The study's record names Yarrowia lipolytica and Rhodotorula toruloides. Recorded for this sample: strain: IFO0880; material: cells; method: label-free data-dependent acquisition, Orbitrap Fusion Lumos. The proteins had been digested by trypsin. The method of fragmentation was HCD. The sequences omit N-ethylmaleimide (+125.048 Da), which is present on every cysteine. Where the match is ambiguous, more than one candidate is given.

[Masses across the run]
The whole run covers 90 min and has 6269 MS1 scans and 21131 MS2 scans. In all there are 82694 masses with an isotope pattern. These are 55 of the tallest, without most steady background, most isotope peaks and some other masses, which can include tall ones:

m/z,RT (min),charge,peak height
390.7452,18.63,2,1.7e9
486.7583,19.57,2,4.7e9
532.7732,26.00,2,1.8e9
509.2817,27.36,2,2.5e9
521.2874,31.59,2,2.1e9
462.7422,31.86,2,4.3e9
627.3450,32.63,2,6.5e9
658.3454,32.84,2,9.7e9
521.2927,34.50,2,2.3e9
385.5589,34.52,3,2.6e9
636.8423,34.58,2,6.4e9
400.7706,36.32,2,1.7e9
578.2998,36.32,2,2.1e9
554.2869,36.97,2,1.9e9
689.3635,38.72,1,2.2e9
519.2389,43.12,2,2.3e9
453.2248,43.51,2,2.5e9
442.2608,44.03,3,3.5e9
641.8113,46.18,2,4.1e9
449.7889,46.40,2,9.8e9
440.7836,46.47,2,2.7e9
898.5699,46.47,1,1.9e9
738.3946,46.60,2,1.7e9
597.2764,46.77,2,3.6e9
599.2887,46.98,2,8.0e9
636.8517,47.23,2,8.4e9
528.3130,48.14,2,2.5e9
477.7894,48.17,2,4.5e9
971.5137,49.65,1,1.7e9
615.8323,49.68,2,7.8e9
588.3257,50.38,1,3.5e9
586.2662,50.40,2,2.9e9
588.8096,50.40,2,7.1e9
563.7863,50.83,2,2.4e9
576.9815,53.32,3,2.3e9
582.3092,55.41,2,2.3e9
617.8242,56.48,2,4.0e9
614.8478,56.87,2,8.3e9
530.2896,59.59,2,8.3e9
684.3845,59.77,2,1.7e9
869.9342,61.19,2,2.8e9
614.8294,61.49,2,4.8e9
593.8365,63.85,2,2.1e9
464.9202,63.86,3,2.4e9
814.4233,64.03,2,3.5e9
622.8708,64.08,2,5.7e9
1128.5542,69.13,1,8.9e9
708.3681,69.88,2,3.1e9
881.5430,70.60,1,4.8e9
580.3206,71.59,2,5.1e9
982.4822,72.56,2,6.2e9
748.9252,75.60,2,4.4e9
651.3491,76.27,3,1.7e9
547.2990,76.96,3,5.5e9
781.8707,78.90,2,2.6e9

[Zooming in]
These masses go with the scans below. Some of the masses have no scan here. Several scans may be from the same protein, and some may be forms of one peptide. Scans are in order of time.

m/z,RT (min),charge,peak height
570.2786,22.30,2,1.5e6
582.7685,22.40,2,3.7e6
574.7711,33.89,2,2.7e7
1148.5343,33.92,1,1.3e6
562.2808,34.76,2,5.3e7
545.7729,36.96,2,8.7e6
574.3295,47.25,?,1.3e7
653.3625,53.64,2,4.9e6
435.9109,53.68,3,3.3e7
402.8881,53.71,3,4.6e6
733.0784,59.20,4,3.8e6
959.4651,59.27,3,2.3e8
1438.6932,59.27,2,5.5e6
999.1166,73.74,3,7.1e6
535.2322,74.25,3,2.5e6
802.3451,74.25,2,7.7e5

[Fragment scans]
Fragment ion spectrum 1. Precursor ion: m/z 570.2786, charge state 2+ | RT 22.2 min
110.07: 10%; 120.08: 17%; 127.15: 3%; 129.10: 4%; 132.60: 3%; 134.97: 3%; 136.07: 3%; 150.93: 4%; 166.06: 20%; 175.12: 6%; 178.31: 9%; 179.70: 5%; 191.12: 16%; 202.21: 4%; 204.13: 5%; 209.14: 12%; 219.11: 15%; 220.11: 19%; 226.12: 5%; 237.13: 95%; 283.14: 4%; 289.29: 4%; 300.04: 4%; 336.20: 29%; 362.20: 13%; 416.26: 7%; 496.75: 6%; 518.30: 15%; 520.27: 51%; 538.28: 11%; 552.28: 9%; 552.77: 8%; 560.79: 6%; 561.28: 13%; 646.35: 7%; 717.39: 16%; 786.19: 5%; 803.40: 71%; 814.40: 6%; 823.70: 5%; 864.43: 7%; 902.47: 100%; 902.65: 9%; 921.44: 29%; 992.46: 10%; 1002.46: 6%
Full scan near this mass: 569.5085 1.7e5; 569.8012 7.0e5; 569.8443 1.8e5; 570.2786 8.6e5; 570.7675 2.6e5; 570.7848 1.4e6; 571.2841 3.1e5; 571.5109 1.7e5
ID: FAGM[+15.9949]AQGVGTGK
Chance of being right: 99%
Interpreted peaks: 921.44 -> y(10) | 120.08 -> imm. F | 717.39 -> y(8) | 191.12 -> a(2) | 518.30 -> y(6) | 219.11 -> b(2) | 561.28 -> parent-H2O(2+) | 362.20 -> y(4) | 538.28 -> parent-CH4SO(2+) | 992.46 -> y(11) | 864.43 -> y(9) | 646.35 -> y(7) | 496.75 -> y(11)(2+) | 204.13 -> y(2) | 129.10 -> y(1)-H2O

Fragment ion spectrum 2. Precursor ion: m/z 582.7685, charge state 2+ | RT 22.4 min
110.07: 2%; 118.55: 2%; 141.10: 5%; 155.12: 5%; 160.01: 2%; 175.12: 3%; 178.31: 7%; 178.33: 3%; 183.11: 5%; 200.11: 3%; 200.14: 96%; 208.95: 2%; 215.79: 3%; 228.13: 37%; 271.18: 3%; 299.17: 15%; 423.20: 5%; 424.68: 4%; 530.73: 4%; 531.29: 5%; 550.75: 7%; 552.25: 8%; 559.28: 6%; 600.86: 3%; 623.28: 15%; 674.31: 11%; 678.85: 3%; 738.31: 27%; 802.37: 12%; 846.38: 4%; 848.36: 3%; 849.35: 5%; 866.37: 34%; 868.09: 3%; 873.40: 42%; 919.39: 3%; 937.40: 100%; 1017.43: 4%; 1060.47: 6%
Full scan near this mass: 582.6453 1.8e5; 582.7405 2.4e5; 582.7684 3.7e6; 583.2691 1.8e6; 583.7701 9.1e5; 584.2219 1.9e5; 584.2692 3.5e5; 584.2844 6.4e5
ID: NIAQDAETM[+15.9949]R
Chance of being right: 99%
Interpreted peaks: 937.40 -> y(8) | 200.14 -> a(2) | 873.40 -> y(8)-CH4SO | 228.13 -> b(2) | 866.37 -> y(7) | 738.31 -> y(6) | 623.28 -> y(5) | 299.17 -> b(3) | 802.37 -> y(7)-CH4SO | 674.31 -> y(6)-CH4SO | 552.25 -> y(4) | 559.28 -> y(5)-CH4SO | 423.20 -> y(3) | 849.35 -> y(7)-NH3 | 424.68 -> y(7)-H2O(2+) | 200.11 -> internal AQ | 175.12 -> y(1) | 919.39 -> y(8)-H2O | 848.36 -> y(7)-H2O | 271.18 -> a(3)

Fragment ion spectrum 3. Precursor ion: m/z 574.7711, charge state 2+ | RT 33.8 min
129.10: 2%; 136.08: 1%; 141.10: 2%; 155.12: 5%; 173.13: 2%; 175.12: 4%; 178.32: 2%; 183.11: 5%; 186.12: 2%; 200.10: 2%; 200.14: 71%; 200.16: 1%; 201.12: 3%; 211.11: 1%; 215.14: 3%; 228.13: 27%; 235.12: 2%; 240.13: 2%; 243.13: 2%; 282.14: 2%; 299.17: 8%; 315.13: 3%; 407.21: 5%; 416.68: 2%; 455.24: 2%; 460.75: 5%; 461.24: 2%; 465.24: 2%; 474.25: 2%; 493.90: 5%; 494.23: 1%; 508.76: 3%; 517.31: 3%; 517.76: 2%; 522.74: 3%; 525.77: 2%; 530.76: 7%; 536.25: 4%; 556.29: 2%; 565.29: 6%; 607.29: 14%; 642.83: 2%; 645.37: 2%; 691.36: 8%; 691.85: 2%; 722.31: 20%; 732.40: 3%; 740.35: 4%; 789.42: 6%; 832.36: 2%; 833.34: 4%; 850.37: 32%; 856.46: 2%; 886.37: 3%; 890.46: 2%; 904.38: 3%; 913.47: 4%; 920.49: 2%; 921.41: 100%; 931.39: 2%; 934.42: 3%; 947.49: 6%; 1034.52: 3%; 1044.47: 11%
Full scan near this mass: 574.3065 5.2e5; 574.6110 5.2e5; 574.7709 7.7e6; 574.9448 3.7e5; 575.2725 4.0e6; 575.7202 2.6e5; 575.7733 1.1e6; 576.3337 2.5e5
Against scan 2, the neutral mass is about 15.99 Da lighter. Recurring here: scan 2's b(2), b(3) and y(1). Shifted by that mass: that scan's y(3) to 407.21, y(4) to 536.25, y(5) to 607.29, y(6) to 722.31, y(7) to 850.37.
ID: NIAQDAETMR
Chance of being right: 99%
Interpreted peaks: 921.41 -> y(8) | 200.14 -> a(2) | 850.37 -> y(7) | 228.13 -> b(2) | 722.31 -> y(6) | 607.29 -> y(5) | 299.17 -> b(3) | 407.21 -> y(3) | 833.34 -> y(7)-NH3 | 175.12 -> y(1) | 536.25 -> y(4) | 315.13 -> internal AQD | 904.38 -> y(8)-NH3 | 832.36 -> y(7)-H2O | 200.10 -> internal AQ | 416.68 -> y(7)-H2O(2+) | 282.14 -> b(3)-NH3 | 211.11 -> b(2)-NH3

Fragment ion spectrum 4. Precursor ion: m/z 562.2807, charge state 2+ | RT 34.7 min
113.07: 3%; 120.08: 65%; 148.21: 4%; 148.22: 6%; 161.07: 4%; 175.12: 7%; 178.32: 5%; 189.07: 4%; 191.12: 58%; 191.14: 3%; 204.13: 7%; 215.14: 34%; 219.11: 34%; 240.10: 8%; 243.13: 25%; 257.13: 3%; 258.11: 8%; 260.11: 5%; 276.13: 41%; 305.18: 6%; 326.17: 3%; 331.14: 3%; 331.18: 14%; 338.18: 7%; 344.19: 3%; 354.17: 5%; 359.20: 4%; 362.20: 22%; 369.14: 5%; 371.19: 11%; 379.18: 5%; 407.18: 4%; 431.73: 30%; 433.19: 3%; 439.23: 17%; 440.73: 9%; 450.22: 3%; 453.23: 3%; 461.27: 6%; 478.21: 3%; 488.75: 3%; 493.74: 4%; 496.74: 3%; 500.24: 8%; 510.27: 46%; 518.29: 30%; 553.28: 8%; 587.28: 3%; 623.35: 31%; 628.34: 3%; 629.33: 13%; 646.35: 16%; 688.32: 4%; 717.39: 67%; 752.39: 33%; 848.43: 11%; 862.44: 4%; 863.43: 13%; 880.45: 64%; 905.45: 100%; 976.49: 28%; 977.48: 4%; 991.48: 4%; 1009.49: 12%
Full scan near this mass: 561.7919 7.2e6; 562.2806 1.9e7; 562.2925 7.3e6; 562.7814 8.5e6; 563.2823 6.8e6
Against scan 1, the neutral mass is about 16.00 Da lighter. Shared peaks include scan 1's b(2), y(2), y(4), y(6), y(7) and y(8). Shifted by that mass, divided by the ion's charge: scan 1's y(9) to 848.43, y(10) to 905.45, y(11) to 976.49, y(11)(2+) to 488.75.
ID: FAGMAQGVGTGK
Chance of being right: 99%
Interpreted peaks: 905.45 -> y(10) | 717.39 -> y(8) | 120.08 -> imm. F | 191.12 -> a(2) | 276.13 -> b(3) | 219.11 -> b(2) | 518.29 -> y(6) | 976.49 -> y(11) | 362.20 -> y(4) | 646.35 -> y(7) | 629.33 -> y(7)-NH3 | 848.43 -> y(9) | 553.28 -> parent-H2O(2+) | 204.13 -> y(2) | 461.27 -> y(5) | 305.18 -> y(3) | 379.18 -> a(4) | 260.11 -> internal AGM | 161.07 -> internal GM-CO | 189.07 -> internal GM | 359.20 -> y(8)(2+) | 407.18 -> b(4) | 331.14 -> internal MAQ | 453.23 -> y(10)(2+) | 628.34 -> y(7)-H2O | 450.22 -> a(5) | 488.75 -> y(11)(2+) | 344.19 -> y(4)-H2O | 478.21 -> b(5)
Probably co-isolated: LEQEIATYR, charge 2, m/z 561.79; its peaks: 175.12 -> y(1) | 243.13 -> b(2) | 338.18 -> y(2) | 371.19 -> b(3) | 439.23 -> y(3) | 500.24 -> b(4) | 510.27 -> y(4) | 623.35 -> y(5) | 752.39 -> y(6) | 880.45 -> y(7) | 1009.49 -> y(8)

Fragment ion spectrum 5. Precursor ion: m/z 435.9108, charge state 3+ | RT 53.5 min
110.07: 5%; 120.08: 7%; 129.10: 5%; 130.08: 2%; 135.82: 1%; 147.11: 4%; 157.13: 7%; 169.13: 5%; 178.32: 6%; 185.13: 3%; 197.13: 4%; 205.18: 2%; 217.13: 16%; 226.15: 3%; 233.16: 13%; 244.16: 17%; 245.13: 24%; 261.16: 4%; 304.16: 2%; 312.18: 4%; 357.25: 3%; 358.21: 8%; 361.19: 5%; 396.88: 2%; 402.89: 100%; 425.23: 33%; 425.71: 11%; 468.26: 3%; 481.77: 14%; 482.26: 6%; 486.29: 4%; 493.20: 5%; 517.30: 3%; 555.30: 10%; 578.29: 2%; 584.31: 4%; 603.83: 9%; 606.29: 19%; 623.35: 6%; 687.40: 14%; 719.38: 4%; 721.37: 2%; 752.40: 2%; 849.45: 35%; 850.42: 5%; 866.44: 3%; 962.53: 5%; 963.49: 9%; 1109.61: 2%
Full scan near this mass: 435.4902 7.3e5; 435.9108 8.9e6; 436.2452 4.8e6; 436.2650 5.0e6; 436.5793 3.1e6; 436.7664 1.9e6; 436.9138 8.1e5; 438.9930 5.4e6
ID: VPFLPEHEIPK
Chance of being right: 50%
Competing matches: VPFLPEHELPK 50%
Interpreted peaks under the best match: 402.89 -> y(10)(3+) | 849.45 -> y(7) | 425.23 -> y(7)(2+) | 606.29 -> internal PEHEI | 244.16 -> y(2) | 481.77 -> y(8)(2+) | 555.30 -> y(9)(2+) | 603.83 -> y(10)(2+) | 358.21 -> internal PFL | 120.08 -> imm. F | 623.35 -> y(5) | 129.10 -> y(1)-H2O | 962.53 -> y(8) | 493.20 -> internal PEHE | 169.13 -> a(2) | 110.07 -> imm. H | 312.18 -> y(5)(2+) | 197.13 -> b(2) | 147.11 -> y(1) | 486.29 -> y(4) | 226.15 -> y(2)-H2O | 357.25 -> y(3) | 752.40 -> y(6) | 1109.61 -> y(9) | 130.08 -> y(1)-NH3 | 721.37 -> internal PFLPEH

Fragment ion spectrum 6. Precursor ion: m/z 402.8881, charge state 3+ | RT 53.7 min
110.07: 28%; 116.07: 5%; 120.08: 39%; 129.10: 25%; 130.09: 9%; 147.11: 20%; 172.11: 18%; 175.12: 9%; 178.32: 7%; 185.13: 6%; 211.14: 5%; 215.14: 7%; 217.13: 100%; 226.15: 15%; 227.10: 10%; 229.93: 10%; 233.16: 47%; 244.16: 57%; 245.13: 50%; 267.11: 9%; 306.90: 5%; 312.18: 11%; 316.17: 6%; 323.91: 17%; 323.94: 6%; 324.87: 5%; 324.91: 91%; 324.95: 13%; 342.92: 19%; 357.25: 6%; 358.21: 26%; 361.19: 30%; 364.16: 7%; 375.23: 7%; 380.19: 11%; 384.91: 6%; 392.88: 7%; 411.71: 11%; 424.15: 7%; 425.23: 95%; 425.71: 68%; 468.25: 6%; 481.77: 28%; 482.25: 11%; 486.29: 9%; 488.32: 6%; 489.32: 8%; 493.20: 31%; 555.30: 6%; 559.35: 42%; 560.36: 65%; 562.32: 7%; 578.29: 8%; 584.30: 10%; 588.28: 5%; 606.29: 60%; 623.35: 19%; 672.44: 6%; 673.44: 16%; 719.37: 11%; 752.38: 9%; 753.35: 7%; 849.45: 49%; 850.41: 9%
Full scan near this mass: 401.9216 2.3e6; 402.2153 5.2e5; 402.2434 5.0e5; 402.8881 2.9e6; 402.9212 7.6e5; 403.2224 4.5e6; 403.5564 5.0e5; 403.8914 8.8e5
ID: PFLPEHEIPK
Chance of being right: 50%
Competing matches: PFLPEHELPK 50%
Interpreted peaks under the best match: 217.13 -> a(2) | 425.23 -> y(7)(2+) | 425.71 -> b(7)(2+) | 606.29 -> internal PEHEI | 244.16 -> y(2) | 245.13 -> b(2) | 849.45 -> y(7) | 120.08 -> imm. F | 493.20 -> internal PEHE | 361.19 -> b(6)(2+) | 481.77 -> y(8)(2+) | 110.07 -> imm. H | 358.21 -> b(3) | 129.10 -> y(1)-H2O | 147.11 -> y(1) | 623.35 -> y(5) | 226.15 -> y(2)-H2O | 482.25 -> b(8)(2+) | 312.18 -> y(5)(2+) | 380.19 -> internal HEI | 227.10 -> internal PE | 584.30 -> b(5) | 850.41 -> b(7) | 130.09 -> y(1)-NH3 | 267.11 -> internal EH | 486.29 -> y(4) | 752.38 -> y(6) | 364.16 -> internal PEH | 555.30 -> y(9)(2+) | 357.25 -> y(3) | 211.14 -> internal LP

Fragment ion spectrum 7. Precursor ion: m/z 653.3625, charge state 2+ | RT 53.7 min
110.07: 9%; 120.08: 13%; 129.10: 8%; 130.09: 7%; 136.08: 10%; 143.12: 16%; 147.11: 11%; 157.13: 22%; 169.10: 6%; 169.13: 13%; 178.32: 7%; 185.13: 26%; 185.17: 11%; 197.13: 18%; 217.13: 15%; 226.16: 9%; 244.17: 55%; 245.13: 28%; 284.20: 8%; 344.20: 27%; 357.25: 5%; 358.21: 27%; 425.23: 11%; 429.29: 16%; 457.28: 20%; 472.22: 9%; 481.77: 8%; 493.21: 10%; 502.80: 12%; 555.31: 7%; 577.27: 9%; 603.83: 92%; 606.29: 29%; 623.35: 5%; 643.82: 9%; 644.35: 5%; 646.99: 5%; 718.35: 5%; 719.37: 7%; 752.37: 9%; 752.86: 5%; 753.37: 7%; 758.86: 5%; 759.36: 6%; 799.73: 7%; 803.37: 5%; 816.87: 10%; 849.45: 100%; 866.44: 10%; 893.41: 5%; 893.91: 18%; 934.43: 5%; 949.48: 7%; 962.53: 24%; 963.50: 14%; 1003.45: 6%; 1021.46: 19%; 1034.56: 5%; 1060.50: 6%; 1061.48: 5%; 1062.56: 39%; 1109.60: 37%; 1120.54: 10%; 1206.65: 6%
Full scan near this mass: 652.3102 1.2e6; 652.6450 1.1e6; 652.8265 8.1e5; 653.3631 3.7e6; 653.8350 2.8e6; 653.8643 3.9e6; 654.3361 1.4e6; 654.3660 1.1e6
ID: VPFLPEHEIPK
Chance of being right: 50%
Competing matches: VPFLPEHELPK 50%
Interpreted peaks under the best match: 849.45 -> y(7) | 603.83 -> y(10)(2+) | 244.17 -> y(2) | 1062.56 -> b(9) | 1109.60 -> y(9) | 606.29 -> internal PEHEI | 245.13 -> internal PF | 344.20 -> b(3) | 358.21 -> internal PFL | 962.53 -> y(8) | 457.28 -> b(4) | 197.13 -> b(2) | 429.29 -> a(4) | 217.13 -> internal PF-CO | 120.08 -> imm. F | 169.13 -> a(2) | 425.23 -> y(7)(2+) | 147.11 -> y(1) | 493.21 -> internal PEHE | 226.16 -> y(2)-H2O | 110.07 -> imm. H | 129.10 -> y(1)-H2O | 481.77 -> y(8)(2+) | 949.48 -> b(8) | 130.09 -> y(1)-NH3 | 555.31 -> y(9)(2+) | 1206.65 -> y(10) | 623.35 -> y(5) | 357.25 -> y(3)

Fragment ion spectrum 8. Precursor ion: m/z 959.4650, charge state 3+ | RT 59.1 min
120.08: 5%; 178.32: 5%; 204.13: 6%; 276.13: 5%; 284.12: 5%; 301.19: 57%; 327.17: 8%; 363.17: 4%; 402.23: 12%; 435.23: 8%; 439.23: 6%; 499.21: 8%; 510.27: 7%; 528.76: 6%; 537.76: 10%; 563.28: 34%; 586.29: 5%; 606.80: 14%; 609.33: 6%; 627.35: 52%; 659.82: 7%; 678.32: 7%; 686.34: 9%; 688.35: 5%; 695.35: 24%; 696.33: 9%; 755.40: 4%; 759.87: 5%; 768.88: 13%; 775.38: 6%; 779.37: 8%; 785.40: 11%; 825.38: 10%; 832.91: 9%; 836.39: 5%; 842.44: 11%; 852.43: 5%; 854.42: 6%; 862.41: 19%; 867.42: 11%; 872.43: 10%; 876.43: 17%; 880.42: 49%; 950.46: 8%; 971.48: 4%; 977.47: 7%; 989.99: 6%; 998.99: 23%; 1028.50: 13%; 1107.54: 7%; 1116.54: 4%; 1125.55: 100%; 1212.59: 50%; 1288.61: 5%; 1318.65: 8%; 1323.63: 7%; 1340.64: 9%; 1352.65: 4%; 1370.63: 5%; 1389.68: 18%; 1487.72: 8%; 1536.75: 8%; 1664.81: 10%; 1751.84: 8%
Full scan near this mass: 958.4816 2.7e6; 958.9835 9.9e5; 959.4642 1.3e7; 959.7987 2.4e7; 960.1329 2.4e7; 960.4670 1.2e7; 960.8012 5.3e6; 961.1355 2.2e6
ID: SPHLSGAETPPPFAFQSPGESQPQTPGK
Chance of being right: 99%
Interpreted peaks: 1125.55 -> y(11) | 301.19 -> y(3) | 627.35 -> y(6) | 1212.59 -> y(12) | 880.42 -> b(9) | 563.28 -> y(11)(2+) | 695.35 -> b(14)(2+) | 998.99 -> y(19)(2+) | 862.41 -> b(9)-H2O | 1389.68 -> b(14) | 876.43 -> b(17)(2+) | 606.80 -> y(12)(2+) | 768.88 -> b(15)(2+) | 1028.50 -> y(10) | 402.23 -> y(4) | 867.42 -> b(17)-H2O(2+) | 842.44 -> y(8) | 1664.81 -> b(16) | 537.76 -> b(11)(2+) | 1340.64 -> y(13) | 686.34 -> b(14)-H2O(2+) | 832.91 -> b(16)(2+) | 327.17 -> internal PQT | 950.46 -> y(18)(2+) | 499.21 -> internal PGESQ | 1536.75 -> b(15) | 779.37 -> b(8) | 1487.72 -> y(14) | 1751.84 -> b(17) | 1318.65 -> b(13) | 435.23 -> b(4) | 977.47 -> b(10) | 659.82 -> b(13)(2+) | 510.27 -> internal PPPFA | 678.32 -> internal PFAFQS | 1323.63 -> y(13)-NH3 | 1107.54 -> y(11)-H2O | 439.23 -> internal PPPF | 528.76 -> b(11)-H2O(2+) | 204.13 -> y(2) | 989.99 -> y(19)-H2O(2+) | 609.33 -> y(6)-H2O | 284.12 -> internal PGE | 120.08 -> imm. F | 276.13 -> internal FQ | 1288.61 -> b(25)(2+) | 688.35 -> internal PPFAFQ | 586.29 -> b(12)(2+) | 759.87 -> b(15)-H2O(2+) | 971.48 -> y(9) | 363.17 -> internal FQS | 755.40 -> y(7)

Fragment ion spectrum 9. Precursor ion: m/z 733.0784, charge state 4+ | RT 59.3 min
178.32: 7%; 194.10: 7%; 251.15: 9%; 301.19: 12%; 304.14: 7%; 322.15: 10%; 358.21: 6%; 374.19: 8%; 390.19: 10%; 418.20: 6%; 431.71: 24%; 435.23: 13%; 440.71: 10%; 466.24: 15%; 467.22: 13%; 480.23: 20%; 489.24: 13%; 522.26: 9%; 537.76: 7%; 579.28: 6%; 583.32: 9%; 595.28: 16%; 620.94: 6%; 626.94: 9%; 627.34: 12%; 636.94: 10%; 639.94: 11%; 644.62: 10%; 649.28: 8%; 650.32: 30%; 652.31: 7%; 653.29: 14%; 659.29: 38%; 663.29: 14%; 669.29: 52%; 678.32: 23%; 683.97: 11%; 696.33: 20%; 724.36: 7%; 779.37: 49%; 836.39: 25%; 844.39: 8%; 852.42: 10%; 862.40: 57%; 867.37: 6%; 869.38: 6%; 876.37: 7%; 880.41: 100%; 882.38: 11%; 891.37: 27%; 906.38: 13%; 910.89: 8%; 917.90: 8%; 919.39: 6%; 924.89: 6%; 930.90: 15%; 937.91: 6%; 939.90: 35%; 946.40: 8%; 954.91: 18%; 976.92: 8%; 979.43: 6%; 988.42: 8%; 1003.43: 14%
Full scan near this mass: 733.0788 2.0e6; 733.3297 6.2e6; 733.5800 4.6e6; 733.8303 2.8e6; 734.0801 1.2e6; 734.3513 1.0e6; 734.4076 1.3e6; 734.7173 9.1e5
ID: SPHLSGAETPPPFAFQSPGESQPQTPGK and an iron(III) ion in place of three protons (+52.911 Da), position not fixed by the fragments
Chance of being right: 40%
Interpreted peaks: 880.41 -> b(9) | 862.40 -> b(9)-H2O | 779.37 -> b(8) | 650.32 -> b(7) | 431.71 -> b(9)-H2O(2+) | 480.23 -> b(10)-H2O(2+) | 435.23 -> b(4) | 489.24 -> b(10)(2+) | 627.34 -> y(6) | 301.19 -> y(3) | 322.15 -> b(3) | 390.19 -> b(8)(2+) | 440.71 -> b(9)(2+) | 852.42 -> a(9) | 522.26 -> b(5) | 251.15 -> internal HL | 976.92 -> y(18)(2+) | 304.14 -> b(3)-H2O | 537.76 -> b(11)(2+) | 579.28 -> b(6) | 919.39 -> y(17)-H2O(2+)

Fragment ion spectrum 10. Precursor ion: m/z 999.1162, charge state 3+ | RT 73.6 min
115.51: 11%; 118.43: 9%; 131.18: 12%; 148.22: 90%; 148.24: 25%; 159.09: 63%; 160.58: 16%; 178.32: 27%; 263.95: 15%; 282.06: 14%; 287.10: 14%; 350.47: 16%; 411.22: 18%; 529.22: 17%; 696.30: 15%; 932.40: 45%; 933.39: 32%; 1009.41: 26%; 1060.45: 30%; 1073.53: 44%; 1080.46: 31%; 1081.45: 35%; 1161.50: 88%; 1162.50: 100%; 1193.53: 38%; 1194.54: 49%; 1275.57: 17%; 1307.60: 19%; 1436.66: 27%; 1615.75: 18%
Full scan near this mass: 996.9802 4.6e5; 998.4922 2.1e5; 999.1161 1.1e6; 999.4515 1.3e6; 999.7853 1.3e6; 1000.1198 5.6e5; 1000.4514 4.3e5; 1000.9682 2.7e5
ID: AEWPEHMQALLENGDITQDQYDTYK
Chance of being right: 90%
Interpreted peaks: 1162.50 -> y(9) 13C | 1161.50 -> y(9) | 159.09 -> imm. W | 1194.54 -> b(10) 13C | 932.40 -> y(7) | 1193.53 -> b(10) | 1081.45 -> b(9) 13C | 1080.46 -> b(9) | 1060.45 -> y(8) | 1009.41 -> b(8) | 411.22 -> y(3) | 287.10 -> internal NGD

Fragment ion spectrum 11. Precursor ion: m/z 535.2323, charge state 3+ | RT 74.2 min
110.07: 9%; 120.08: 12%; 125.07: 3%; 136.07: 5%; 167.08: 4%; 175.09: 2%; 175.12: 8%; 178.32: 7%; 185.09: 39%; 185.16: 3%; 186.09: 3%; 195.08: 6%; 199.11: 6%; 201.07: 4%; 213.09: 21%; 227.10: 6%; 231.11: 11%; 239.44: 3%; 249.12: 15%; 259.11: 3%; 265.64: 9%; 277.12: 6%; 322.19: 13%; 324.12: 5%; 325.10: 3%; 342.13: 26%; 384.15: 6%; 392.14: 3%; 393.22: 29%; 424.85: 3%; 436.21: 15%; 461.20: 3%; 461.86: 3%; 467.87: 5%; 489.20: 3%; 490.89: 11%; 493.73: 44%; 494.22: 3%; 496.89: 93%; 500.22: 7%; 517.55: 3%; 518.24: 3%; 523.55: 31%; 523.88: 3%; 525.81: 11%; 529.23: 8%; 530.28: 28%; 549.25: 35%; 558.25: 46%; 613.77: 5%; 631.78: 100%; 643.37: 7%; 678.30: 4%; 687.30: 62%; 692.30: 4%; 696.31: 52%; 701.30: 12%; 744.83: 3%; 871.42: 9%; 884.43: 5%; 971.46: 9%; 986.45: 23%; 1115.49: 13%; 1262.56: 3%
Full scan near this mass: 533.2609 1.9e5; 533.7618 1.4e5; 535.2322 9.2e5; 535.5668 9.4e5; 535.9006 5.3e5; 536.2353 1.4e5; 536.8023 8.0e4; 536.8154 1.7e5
ID: DPEFEDCLHAFR
Chance of being right: 99%
Interpreted peaks: 631.78 -> y(9)(2+) | 496.89 -> y(11)(3+) | 687.30 -> y(10)-H2O(2+) | 696.31 -> y(10)(2+) | 558.25 -> y(8)(2+) | 493.73 -> y(7)(2+) | 185.09 -> a(2) | 549.25 -> y(8)-H2O(2+) | 393.22 -> y(3) | 530.28 -> y(4) | 342.13 -> b(3) | 986.45 -> y(7) | 213.09 -> b(2) | 249.12 -> internal EF-CO | 436.21 -> y(6)(2+) | 322.19 -> y(2) | 1115.49 -> y(8) | 120.08 -> imm. F | 110.07 -> imm. H | 871.42 -> y(6) | 265.64 -> y(4)(2+) | 175.12 -> y(1) | 529.23 -> parent-H2O(3+) | 643.37 -> y(5) | 195.08 -> b(2)-H2O | 227.10 -> internal PE | 277.12 -> internal EF | 199.11 -> internal PE-CO | 324.12 -> b(3)-H2O | 392.14 -> internal FED | 744.83 -> y(11)(2+) | 259.11 -> internal EF-H2O | 1262.56 -> y(9) | 461.20 -> a(4) | 489.20 -> b(4)

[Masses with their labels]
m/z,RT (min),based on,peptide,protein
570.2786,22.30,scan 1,FAGM[+15.9949]AQGVGTGK,DNA damage-inducible protein 1 (A0A0K3C6L5)
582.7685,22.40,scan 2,NIAQDAETM[+15.9949]R,DNA damage-inducible protein 1 (A0A0K3C6L5)
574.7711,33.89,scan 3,NIAQDAETMR,DNA damage-inducible protein 1 (A0A0K3C6L5)
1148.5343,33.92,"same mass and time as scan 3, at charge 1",NIAQDAETMR,DNA damage-inducible protein 1 (A0A0K3C6L5)
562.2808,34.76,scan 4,FAGMAQGVGTGK,DNA damage-inducible protein 1 (A0A0K3C6L5)
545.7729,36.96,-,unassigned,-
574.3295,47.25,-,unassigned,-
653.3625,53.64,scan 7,VPFLPEHEIPK (I or L uncertain),DNA damage-inducible protein 1 (A0A0K3C6L5)
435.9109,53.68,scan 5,VPFLPEHEIPK (I or L uncertain),DNA damage-inducible protein 1 (A0A0K3C6L5)
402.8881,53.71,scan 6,PFLPEHEIPK (I or L uncertain),DNA damage-inducible protein 1 (A0A0K3C6L5)
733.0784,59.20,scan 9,SPHLSGAETPPPFAFQSPGESQPQTPGK with an iron(III) ion in place of three protons (+52.911 Da) (unlocalised) (only a guess),"ATP-dependent 6-phosphofructokinase (A0A061AT57), if the peptide is right"
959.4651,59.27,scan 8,SPHLSGAETPPPFAFQSPGESQPQTPGK,ATP-dependent 6-phosphofructokinase (A0A061AT57)
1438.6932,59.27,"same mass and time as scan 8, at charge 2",SPHLSGAETPPPFAFQSPGESQPQTPGK,ATP-dependent 6-phosphofructokinase (A0A061AT57)
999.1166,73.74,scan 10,AEWPEHMQALLENGDITQDQYDTYK,ATP-dependent 6-phosphofructokinase (A0A061AT57)
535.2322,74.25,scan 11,DPEFEDCLHAFR,ATP-dependent 6-phosphofructokinase (A0A061AT57)
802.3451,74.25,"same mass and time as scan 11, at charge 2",DPEFEDCLHAFR,ATP-dependent 6-phosphofructokinase (A0A061AT57)

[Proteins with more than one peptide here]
- Scans 1, 2, 3, 4, 5, 6 and 7: 4 peptides of DNA damage-inducible protein 1 (FGENESH: predicted gene_1.133, A0A0K3C6L5). These scans cover residues 90-99, 240-251 and 310-320 of its 453 residues.
- Scans 8, 10 and 11: 3 peptides of ATP-dependent 6-phosphofructokinase (RHTO0S_03e10418g, A0A061AT57). These scans cover residues 24-51, 224-248 and 470-481 of its 871 residues. Scan 9 may belong here too.